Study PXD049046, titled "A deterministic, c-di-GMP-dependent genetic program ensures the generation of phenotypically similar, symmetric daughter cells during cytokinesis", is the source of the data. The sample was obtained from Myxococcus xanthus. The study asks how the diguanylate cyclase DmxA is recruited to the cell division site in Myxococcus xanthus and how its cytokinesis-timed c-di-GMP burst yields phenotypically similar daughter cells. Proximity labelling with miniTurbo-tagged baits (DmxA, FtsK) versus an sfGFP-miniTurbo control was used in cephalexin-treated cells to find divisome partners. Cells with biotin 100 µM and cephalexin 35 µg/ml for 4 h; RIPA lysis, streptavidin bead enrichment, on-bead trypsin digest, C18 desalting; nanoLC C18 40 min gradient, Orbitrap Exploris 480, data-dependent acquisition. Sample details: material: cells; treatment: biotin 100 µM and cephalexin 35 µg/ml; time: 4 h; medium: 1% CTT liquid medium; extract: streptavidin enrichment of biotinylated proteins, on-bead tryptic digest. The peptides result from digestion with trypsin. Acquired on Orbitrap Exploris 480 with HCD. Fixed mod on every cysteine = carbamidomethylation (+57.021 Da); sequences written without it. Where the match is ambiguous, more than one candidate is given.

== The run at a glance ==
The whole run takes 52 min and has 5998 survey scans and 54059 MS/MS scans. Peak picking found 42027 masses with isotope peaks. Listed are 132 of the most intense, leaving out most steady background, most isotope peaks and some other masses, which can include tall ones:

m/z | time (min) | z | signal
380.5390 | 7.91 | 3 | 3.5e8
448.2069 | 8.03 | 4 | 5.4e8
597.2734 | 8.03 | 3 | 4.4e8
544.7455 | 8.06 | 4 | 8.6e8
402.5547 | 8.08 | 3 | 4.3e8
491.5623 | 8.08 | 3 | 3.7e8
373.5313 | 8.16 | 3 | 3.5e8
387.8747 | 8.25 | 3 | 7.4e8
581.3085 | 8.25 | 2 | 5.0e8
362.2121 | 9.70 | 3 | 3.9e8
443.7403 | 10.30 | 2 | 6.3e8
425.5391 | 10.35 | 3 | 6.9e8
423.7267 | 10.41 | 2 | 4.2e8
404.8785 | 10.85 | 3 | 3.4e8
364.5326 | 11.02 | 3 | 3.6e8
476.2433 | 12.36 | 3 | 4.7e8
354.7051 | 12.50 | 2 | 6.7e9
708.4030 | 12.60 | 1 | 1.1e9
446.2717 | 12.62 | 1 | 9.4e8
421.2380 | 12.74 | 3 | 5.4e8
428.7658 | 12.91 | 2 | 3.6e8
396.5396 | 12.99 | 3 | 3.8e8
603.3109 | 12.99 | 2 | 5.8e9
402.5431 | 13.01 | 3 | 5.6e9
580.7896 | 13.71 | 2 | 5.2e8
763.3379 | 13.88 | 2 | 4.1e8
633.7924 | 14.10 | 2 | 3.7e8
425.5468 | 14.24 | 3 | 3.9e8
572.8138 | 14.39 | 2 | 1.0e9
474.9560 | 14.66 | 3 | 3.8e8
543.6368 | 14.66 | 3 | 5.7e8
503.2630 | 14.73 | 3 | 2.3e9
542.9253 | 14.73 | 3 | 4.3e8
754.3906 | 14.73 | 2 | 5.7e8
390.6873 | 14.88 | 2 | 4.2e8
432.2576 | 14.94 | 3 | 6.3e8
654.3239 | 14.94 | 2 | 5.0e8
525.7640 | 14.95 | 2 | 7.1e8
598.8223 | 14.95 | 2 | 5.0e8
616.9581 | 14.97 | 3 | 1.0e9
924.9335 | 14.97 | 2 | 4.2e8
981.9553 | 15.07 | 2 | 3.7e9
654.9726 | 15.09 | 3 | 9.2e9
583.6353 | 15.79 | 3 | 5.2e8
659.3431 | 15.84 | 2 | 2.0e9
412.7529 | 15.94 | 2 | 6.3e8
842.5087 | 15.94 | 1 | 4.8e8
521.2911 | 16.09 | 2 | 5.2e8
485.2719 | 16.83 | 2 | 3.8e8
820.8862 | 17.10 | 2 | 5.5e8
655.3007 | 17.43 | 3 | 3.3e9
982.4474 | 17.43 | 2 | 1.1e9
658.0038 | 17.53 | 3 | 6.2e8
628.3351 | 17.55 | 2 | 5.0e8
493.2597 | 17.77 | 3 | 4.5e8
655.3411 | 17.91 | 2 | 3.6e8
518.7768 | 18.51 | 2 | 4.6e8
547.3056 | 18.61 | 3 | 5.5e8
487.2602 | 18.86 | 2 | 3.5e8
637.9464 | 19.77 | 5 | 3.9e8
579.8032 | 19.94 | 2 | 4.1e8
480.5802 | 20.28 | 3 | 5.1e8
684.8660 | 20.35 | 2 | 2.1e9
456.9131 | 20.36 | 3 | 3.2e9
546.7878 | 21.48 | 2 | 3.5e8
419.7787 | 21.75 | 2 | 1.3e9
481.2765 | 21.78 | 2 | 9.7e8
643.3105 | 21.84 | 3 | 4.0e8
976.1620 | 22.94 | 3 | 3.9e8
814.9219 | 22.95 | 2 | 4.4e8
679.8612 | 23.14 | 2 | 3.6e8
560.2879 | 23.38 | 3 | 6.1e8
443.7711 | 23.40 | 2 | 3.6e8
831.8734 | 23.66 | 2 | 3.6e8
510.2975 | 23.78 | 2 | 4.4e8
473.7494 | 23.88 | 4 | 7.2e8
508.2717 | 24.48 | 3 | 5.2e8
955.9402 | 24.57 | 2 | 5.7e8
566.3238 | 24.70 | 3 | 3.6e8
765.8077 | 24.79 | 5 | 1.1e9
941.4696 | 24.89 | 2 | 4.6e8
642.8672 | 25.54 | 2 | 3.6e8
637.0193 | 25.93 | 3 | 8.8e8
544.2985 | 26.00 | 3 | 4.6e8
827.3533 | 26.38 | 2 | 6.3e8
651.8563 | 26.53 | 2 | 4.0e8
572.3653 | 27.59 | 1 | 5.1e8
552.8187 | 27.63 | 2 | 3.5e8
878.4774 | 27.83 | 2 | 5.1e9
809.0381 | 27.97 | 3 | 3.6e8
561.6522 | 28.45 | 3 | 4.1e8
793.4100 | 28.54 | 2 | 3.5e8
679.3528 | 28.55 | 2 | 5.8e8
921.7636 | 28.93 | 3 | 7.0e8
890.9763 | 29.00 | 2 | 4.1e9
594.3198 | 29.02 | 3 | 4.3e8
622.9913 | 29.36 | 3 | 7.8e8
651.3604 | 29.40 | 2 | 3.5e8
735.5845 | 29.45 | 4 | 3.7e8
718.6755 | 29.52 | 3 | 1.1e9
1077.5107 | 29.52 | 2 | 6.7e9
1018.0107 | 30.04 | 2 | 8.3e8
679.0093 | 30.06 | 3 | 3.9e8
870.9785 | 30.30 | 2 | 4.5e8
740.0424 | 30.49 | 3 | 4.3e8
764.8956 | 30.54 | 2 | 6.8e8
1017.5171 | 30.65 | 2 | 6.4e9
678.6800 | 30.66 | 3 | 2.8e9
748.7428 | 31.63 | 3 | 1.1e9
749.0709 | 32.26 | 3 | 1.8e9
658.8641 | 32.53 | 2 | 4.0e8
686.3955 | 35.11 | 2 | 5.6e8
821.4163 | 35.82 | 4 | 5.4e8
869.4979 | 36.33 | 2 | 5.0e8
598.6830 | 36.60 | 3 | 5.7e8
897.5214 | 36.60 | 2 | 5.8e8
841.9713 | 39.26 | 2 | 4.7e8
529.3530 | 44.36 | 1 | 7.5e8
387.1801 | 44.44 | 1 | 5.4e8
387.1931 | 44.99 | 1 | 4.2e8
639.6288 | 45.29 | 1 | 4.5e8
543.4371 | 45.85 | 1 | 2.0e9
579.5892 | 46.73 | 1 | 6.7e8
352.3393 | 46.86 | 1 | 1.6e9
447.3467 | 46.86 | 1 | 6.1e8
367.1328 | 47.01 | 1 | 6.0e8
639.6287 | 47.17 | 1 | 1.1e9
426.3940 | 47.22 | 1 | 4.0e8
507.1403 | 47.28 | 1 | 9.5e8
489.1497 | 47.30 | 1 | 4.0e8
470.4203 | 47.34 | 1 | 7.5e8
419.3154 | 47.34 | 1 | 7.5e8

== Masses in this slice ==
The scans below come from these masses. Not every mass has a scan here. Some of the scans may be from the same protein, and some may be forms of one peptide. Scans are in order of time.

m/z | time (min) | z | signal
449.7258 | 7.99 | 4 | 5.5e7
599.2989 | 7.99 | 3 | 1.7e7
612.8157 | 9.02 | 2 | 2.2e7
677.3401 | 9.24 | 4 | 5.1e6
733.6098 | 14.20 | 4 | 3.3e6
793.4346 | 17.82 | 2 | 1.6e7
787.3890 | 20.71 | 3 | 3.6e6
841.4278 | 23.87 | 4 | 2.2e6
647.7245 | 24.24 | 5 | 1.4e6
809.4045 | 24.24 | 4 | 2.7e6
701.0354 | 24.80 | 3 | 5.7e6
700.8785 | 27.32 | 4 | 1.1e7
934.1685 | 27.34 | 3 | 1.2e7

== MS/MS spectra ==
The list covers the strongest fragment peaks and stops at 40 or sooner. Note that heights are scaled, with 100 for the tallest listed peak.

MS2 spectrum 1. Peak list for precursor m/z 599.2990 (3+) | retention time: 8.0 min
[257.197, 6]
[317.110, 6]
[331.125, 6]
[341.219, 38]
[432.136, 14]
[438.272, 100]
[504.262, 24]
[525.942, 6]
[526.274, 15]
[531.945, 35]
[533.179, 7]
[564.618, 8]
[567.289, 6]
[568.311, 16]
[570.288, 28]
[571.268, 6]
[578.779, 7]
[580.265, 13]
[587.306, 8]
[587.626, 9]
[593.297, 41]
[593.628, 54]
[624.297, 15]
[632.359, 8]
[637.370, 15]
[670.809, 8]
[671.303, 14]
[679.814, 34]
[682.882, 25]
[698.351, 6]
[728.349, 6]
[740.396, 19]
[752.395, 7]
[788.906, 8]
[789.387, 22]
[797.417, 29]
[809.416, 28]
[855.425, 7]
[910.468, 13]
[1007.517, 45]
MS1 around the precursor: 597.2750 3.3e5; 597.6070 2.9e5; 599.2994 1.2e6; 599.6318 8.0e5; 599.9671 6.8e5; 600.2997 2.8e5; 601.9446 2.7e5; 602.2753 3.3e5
Putative peptide: SDNDTKKPTGDAQPPPK
Assignment confidence: firm, 99%
Protein: 2Fe-2S iron-sulfur cluster binding domain-containing protein (HNV28_23970, A0A7Y4ILJ2)
Fragment ions:
int. KK 257.197
b3 317.110
int. NDT 331.125
y3 341.219
b4 432.136
y4 438.272
y10^2+ 504.262
y15^3+ 531.945
b5 533.179
y11^2+ 568.311
y16^3+ 570.288
b11^2+ 580.265
p-H2O^3+ 593.297
p-NH3^3+ 593.628
y12^2+ 632.359
y6 637.370
b13-H2O^2+ 670.809
b13-NH3^2+ 671.303
b13^2+ 679.814
y13^2+ 682.882
y14^2+ 740.396
y7 752.395
y15-NH3^2+ 788.906
y15^2+ 797.417
y8 809.416
y9 910.468
y10 1007.517

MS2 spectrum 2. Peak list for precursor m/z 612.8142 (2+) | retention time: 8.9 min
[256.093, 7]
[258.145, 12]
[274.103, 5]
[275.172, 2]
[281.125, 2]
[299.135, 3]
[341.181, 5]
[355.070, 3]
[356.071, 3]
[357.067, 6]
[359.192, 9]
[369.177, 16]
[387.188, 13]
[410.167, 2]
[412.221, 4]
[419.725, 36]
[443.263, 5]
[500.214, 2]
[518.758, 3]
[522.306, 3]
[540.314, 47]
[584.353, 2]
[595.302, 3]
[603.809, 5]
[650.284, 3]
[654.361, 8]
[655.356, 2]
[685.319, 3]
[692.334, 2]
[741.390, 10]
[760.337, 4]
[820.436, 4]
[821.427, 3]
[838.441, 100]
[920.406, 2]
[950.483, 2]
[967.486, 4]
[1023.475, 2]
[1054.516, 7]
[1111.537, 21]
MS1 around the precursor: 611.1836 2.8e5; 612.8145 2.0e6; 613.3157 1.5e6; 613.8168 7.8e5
Putative peptide: IGSEPSNPPAGAK
Assignment confidence: firm, 99%
Protein: 2Fe-2S iron-sulfur cluster binding domain-containing protein (HNV28_23970, A0A7Y4ILJ2)
Fragment ions:
int. GSE-H2O 256.093
b3 258.145
int. GSE 274.103
y3 275.172
int. PSN-H2O 281.125
int. PSN 299.135
a4 359.192
b4-H2O 369.177
b4 387.188
y9^2+ 419.725
y5 443.263
y11-H2O^2+ 518.758
y6 540.314
p-H2O^2+ 603.809
y7 654.361
b7 685.319
y8 741.390
y9-H2O 820.436
y9 838.441
y10 967.486
y11 1054.516
y12 1111.537

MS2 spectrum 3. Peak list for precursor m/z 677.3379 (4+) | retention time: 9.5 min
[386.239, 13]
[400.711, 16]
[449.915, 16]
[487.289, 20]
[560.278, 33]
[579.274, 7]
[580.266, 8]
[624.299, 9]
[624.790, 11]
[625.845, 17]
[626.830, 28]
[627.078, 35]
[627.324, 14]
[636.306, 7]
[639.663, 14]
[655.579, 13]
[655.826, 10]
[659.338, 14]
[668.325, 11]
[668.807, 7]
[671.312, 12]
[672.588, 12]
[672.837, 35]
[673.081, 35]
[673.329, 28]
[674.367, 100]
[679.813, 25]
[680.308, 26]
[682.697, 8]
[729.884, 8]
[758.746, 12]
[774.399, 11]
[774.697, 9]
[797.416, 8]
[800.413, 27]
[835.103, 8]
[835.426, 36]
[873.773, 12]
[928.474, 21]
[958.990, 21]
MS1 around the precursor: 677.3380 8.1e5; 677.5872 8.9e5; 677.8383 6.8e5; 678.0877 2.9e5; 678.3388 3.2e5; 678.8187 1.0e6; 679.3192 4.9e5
Putative peptide: SDNDTKKPTGDAQPPPKGAPTDTPAAK via the M+1 peak
Assignment confidence: good, 85%
Protein: 2Fe-2S iron-sulfur cluster binding domain-containing protein (HNV28_23970, A0A7Y4ILJ2)
Fragment ions:
y4 386.239
y8^2+ 400.711
y14^3+ 449.915
y5 487.289
b11^2+ 580.266
y13^2+ 625.845
y20^3+ 639.663
b20^3+ 668.325
p-H2O^4+ 672.588
p-NH3^4+ 672.837
y14^2+ 674.367
b13^2+ 679.813
y15-NH3^2+ 729.884
y23^3+ 758.746
y8 800.413
y25^3+ 835.103
y10 928.474
y20^2+ 958.990

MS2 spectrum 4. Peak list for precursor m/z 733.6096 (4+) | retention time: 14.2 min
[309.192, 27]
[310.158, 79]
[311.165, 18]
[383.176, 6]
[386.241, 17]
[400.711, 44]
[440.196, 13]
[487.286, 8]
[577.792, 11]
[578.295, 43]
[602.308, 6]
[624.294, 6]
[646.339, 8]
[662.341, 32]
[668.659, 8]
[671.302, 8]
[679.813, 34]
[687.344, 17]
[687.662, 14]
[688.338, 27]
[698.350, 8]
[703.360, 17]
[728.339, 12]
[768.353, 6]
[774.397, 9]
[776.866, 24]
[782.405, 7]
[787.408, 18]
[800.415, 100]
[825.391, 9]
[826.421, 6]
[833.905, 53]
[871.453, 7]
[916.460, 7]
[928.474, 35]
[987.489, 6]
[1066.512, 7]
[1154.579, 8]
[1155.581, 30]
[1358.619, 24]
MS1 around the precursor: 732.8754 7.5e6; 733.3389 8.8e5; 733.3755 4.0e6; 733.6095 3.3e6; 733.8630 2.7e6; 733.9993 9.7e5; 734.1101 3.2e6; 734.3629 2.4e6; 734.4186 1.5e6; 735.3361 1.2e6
Putative peptide: SDNDTKKPTGDAQPPPK[Biotin]GAPTDTPAAK
Assignment confidence: tentative, 40%
Protein: 2Fe-2S iron-sulfur cluster binding domain-containing protein (HNV28_23970, A0A7Y4ILJ2), if the peptide is right
Fragment ions:
y4 386.241
y8^2+ 400.711
y5 487.286
int. PPPK[Biotin] 646.339
b17^3+ 668.659
b13-NH3^2+ 671.302
b13^2+ 679.813
b18^3+ 687.662
y7 703.360
b14^2+ 728.339
b15-NH3^2+ 768.353
int. PPPK[Biotin]GA 774.397
b15^2+ 776.866
y8-H2O 782.405
y14^2+ 787.408
y8 800.415
b16^2+ 825.391
y9 871.453
y10 928.474
b19^2+ 1066.512
b13 1358.619

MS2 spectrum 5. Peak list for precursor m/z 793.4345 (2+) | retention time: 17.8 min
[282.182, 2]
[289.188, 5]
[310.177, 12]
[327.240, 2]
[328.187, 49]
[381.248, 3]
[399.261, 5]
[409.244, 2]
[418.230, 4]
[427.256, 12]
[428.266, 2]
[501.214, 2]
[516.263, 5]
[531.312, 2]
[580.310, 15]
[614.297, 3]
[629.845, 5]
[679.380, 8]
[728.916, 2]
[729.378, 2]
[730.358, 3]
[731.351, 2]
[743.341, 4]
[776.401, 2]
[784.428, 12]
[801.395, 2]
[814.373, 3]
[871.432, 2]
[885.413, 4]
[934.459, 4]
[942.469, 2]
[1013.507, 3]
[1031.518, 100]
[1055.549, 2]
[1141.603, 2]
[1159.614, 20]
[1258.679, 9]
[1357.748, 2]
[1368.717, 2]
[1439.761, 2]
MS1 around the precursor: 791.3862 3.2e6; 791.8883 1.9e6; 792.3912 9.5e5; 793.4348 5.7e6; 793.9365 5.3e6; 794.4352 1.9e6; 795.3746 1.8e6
Putative peptide: EVVVKPGTNMIEAAK
Assignment confidence: firm, 99%
Protein: 2Fe-2S iron-sulfur cluster binding domain-containing protein (HNV28_23970, A0A7Y4ILJ2)
Fragment ions:
y3 289.188
b3-H2O 310.177
int. VVK 327.240
b3 328.187
a4 399.261
b4-H2O 409.244
y4 418.230
b4 427.256
int. PGTNM 501.214
y10^2+ 516.263
y5 531.312
y11^2+ 580.310
int. PGTNMI 614.297
y12^2+ 629.845
y13^2+ 679.380
y14^2+ 728.916
y7 776.401
p-H2O^2+ 784.428
y9 934.459
y10-H2O 1013.507
y10 1031.518
b10 1055.549
y11-H2O 1141.603
y11 1159.614
y12 1258.679
y13 1357.748
b13 1368.717
b14 1439.761

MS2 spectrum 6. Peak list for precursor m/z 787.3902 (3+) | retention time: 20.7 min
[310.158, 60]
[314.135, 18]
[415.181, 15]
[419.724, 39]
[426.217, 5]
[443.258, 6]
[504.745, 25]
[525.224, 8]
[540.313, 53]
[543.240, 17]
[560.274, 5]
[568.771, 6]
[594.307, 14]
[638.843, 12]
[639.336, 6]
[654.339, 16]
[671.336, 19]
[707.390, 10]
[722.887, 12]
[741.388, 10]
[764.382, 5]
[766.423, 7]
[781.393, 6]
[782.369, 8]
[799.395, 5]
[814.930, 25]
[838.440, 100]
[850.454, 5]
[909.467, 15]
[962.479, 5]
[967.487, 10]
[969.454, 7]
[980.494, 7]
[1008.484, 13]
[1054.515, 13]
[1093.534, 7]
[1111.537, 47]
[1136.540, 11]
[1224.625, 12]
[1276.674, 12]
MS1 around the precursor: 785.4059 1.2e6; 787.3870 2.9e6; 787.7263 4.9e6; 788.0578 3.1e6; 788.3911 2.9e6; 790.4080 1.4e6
Putative peptide: GAPTDTPAAK[Biotin]IGSEPSNPPAGAK
Assignment confidence: tentative, 40%
Protein: 2Fe-2S iron-sulfur cluster binding domain-containing protein (HNV28_23970, A0A7Y4ILJ2), if the peptide is right
Fragment ions:
int. PTD 314.135
int. PTDT 415.181
y9^2+ 419.724
int. AK[Biotin] 426.217
y5 443.258
b6-H2O 525.224
y6 540.313
b6 543.240
b10^2+ 568.771
int. PAAK[Biotin] 594.307
int. PAAK[Biotin]I 707.390
y8 741.388
p-H2O^3+ 781.393
b9 782.369
y9 838.440
y17^2+ 909.467
y10 967.487
y11 1054.515
y12-H2O 1093.534
y12 1111.537
b10 1136.540
y13 1224.625

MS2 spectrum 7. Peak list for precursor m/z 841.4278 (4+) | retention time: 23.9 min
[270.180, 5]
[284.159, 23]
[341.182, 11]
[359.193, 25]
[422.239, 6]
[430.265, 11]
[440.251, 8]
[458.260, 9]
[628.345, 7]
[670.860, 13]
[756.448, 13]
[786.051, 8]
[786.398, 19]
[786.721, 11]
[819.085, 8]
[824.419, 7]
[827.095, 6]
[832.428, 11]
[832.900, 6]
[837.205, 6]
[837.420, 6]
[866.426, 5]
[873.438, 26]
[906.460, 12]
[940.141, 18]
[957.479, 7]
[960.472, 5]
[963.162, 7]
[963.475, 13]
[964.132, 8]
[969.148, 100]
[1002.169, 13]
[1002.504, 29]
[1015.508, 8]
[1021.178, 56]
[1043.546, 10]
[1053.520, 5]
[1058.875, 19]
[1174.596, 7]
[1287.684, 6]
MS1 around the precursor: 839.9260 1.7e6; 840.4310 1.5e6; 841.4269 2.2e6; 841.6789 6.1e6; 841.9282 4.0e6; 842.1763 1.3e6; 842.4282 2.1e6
Putative peptide: STLGVSTVYVGGRPSGSADHFLMTADKNPNRK
Assignment confidence: good, 90%
Protein: a variant or close relative of 2Fe-2S iron-sulfur cluster binding domain-containing protein (HNV28_23970, A0A7Y4ILJ2)
Fragment ions:
int. LGV 270.180
b3-H2O 284.159
b4-H2O 341.182
b4 359.193
a5 430.265
b5-H2O 440.251
b5 458.260
y5 628.345
y6 756.448
y22^3+ 786.051
y13^2+ 786.398
y23^3+ 819.085
y24^3+ 873.438
y25^3+ 906.460
y26^3+ 940.141
y27^3+ 969.148
y28^3+ 1002.169
y28^3+ 13C 1002.504
y29^3+ 1021.178
y9 1043.546
y30^3+ 1058.875
y10 1174.596
y11 1287.684

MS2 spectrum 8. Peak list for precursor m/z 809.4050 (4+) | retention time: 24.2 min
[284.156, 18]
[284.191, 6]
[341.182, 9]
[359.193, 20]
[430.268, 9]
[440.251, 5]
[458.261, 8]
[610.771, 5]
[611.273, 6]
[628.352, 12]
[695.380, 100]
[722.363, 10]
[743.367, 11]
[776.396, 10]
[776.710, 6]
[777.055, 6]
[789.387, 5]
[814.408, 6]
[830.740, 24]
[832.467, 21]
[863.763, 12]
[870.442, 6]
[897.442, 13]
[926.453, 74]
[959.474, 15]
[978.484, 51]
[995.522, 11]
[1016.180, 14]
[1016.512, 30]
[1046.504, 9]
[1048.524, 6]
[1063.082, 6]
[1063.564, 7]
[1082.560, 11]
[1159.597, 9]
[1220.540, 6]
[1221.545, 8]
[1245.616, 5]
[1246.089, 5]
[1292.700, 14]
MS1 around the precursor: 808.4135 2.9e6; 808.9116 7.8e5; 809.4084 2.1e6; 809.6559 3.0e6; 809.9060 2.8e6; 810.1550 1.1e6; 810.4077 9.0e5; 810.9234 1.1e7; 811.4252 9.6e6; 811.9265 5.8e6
Compared with scan 7, the neutral mass is about 128.09 Da lighter. The peaks in common include scan 7's b4 and b5. Shifted by that mass, divided by the ion's charge: that scan's y6 to 628.352 (y5 here), y10 to 1046.504 (y9 here), y11 to 1159.597 (y10 here), y13^2+ to 722.363 (y12^2+ here), y24^3+ to 830.740 (y23^3+ here).
Putative peptide: STLGVSTVYVGGRPSGSADHFLMTADKNPNR
Assignment confidence: good, 90%
Protein: a variant or close relative of 2Fe-2S iron-sulfur cluster binding domain-containing protein (HNV28_23970, A0A7Y4ILJ2)
Fragment ions:
b3-H2O 284.156
b4-H2O 341.182
b4 359.193
a5 430.268
b5-H2O 440.251
b5 458.261
y5 628.352
y12^2+ 722.363
y7 814.408
y23^3+ 830.740
y24^3+ 863.763
y25^3+ 897.442
y26^3+ 926.453
y27^3+ 959.474
y28^3+ 978.484
y29^3+ 1016.180
y29^3+ 13C 1016.512
y9 1046.504
y10 1159.597
y23^2+ 1245.616

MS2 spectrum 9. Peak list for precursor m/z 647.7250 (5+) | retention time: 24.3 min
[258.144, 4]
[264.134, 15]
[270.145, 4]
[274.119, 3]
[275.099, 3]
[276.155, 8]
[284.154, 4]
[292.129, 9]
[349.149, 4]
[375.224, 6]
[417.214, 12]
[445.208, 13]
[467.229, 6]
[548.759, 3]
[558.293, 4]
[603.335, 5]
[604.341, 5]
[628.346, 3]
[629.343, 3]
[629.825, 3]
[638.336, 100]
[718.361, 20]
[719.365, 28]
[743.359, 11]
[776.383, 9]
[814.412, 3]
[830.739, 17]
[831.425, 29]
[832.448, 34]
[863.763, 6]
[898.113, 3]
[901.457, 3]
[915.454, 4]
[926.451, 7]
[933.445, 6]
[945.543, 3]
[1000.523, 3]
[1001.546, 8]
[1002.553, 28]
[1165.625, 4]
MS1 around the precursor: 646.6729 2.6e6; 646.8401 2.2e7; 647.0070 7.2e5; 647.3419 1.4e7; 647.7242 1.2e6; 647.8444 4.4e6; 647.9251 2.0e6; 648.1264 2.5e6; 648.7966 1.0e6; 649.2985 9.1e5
Same neutral mass as scan 8, at another charge and at about the same time. Shared peaks include scan 8's y5, y7, y23^3+, y24^3+ and y26^3+.
Putative peptide: STLGVSTVYVGGRPSGSADHFLMTADKNPNR
Assignment confidence: tentative, 55%
Other contenders: STLGVSTVYVGGRPSGAADHFLM[Oxidation]TADKNPNR (speculative, 30%)
Different peptides fit this precursor.
Protein: a variant or close relative of 2Fe-2S iron-sulfur cluster binding domain-containing protein (HNV28_23970, A0A7Y4ILJ2), if the peptide is right
Fragment ions (top candidate):
y5 628.346
y21^3+ 743.359
y22^3+ 776.383
y7 814.412
y23^3+ 830.739
b25^3+ 831.425
y24^3+ 863.763
y8 915.454
y26^3+ 926.451
Apparently also in the isolation window: QYGLIDEVVEK, charge 2, m/z 646.84; its peaks: y2 276.155, b2 292.129, b3 349.149, y3 375.224, y5 603.335, y6 718.361, y9 1001.546

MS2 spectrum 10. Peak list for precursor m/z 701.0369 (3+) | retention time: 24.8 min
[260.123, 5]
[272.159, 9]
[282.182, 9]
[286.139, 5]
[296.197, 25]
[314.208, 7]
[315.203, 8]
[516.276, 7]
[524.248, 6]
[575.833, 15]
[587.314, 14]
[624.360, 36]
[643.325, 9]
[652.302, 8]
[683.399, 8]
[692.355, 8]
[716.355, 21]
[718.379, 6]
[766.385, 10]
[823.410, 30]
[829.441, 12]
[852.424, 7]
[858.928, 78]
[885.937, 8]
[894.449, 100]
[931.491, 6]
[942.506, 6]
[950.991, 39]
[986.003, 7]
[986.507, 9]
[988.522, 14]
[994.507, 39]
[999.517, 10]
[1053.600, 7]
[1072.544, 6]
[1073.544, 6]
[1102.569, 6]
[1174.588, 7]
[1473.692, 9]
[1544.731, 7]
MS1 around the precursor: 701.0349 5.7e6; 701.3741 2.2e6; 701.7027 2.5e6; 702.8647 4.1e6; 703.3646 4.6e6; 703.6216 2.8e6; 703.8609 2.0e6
Putative peptide: LSIAANCRICLIEASNAPK
Assignment confidence: firm, 99%
Protein: 2Fe-2S iron-sulfur cluster binding domain-containing protein (HNV28_23970, A0A7Y4ILJ2)
Fragment ions:
int. SIA 272.159
b3-H2O 296.197
b3 314.208
y3 315.203
y5 516.276
y6 587.314
y7 716.355
y13^2+ 766.385
y14^2+ 823.410
y8 829.441
y15^2+ 858.928
y16-NH3^2+ 885.937
y16^2+ 894.449
y17^2+ 950.991
y18-NH3^2+ 986.003
y18-NH3^2+ 13C 986.507
y18^2+ 994.507

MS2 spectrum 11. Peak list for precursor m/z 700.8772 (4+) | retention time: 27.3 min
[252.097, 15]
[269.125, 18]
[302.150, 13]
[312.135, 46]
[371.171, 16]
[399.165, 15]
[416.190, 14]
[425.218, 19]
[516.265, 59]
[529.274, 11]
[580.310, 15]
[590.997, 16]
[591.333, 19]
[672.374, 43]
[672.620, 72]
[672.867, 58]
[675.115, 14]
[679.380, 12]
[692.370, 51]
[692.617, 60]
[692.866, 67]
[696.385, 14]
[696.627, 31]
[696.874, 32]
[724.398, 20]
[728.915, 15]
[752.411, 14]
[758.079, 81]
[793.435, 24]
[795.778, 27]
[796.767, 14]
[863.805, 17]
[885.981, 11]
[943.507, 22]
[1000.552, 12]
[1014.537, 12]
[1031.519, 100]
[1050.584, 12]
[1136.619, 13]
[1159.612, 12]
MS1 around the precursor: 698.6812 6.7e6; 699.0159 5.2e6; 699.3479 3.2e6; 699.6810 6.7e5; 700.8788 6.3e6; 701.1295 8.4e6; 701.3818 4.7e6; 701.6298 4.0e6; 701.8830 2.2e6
Compared with scan 5, the neutral mass is about 1214.63 Da heavier. Shared peaks include that scan's y10, y10^2+, y11, y11^2+, y13^2+ and y14^2+.
Putative peptide: NPGFITATIDGKEVVVKPGTNMIEAAK
Assignment confidence: firm, 99%
Protein: 2Fe-2S iron-sulfur cluster binding domain-containing protein (HNV28_23970, A0A7Y4ILJ2)
Fragment ions:
b3-NH3 252.097
b3 269.125
int. PGF 302.150
b4-NH3 399.165
b4 416.190
y10^2+ 516.265
b5 529.274
y11^2+ 580.310
y17^3+ 590.997
y17^3+ 13C 591.333
y13^2+ 679.380
p-H2O^4+ 696.385
p-NH3^4+ 696.627
p-NH3^4+ 13C 696.874
y21^3+ 724.398
y14^2+ 728.915
y22^3+ 758.079
y15^2+ 793.435
y23^3+ 795.778
y25^3+ 863.805
y18^2+ 943.507
y10 1031.519
y20^2+ 1050.584
y22^2+ 1136.619
y11 1159.612

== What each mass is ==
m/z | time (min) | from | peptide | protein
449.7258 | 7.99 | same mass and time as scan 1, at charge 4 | SDNDTKKPTGDAQPPPK | 2Fe-2S iron-sulfur cluster binding domain-containing protein (A0A7Y4ILJ2)
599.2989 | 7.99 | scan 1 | SDNDTKKPTGDAQPPPK | 2Fe-2S iron-sulfur cluster binding domain-containing protein (A0A7Y4ILJ2)
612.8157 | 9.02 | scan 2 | IGSEPSNPPAGAK | 2Fe-2S iron-sulfur cluster binding domain-containing protein (A0A7Y4ILJ2)
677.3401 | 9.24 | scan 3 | SDNDTKKPTGDAQPPPKGAPTDTPAAK via the M+1 peak | 2Fe-2S iron-sulfur cluster binding domain-containing protein (A0A7Y4ILJ2)
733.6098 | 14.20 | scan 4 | SDNDTKKPTGDAQPPPK[Biotin]GAPTDTPAAK (only a guess) | 2Fe-2S iron-sulfur cluster binding domain-containing protein (A0A7Y4ILJ2), if the peptide is right
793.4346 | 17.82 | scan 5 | EVVVKPGTNMIEAAK | 2Fe-2S iron-sulfur cluster binding domain-containing protein (A0A7Y4ILJ2)
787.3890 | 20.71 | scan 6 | GAPTDTPAAK[Biotin]IGSEPSNPPAGAK (only a guess) | 2Fe-2S iron-sulfur cluster binding domain-containing protein (A0A7Y4ILJ2), if the peptide is right
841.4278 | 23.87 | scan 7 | STLGVSTVYVGGRPSGSADHFLMTADKNPNRK | a variant or close relative of 2Fe-2S iron-sulfur cluster binding domain-containing protein (A0A7Y4ILJ2)
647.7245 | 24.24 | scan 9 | STLGVSTVYVGGRPSGSADHFLMTADKNPNR (uncertain) | a variant or close relative of 2Fe-2S iron-sulfur cluster binding domain-containing protein (A0A7Y4ILJ2), if the peptide is right
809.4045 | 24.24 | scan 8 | STLGVSTVYVGGRPSGSADHFLMTADKNPNR | a variant or close relative of 2Fe-2S iron-sulfur cluster binding domain-containing protein (A0A7Y4ILJ2)
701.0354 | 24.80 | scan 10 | LSIAANCRICLIEASNAPK | 2Fe-2S iron-sulfur cluster binding domain-containing protein (A0A7Y4ILJ2)
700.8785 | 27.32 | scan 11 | NPGFITATIDGKEVVVKPGTNMIEAAK | 2Fe-2S iron-sulfur cluster binding domain-containing protein (A0A7Y4ILJ2)
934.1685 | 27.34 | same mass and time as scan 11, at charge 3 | NPGFITATIDGKEVVVKPGTNMIEAAK | 2Fe-2S iron-sulfur cluster binding domain-containing protein (A0A7Y4ILJ2)

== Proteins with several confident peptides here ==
- Scans 1, 2, 3, 5, 7, 8, 10 and 11: 8 peptides of 2Fe-2S iron-sulfur cluster binding domain-containing protein (HNV28_23970, A0A7Y4ILJ2) or of its close relatives. Scans 4, 6 and 9 may belong here too.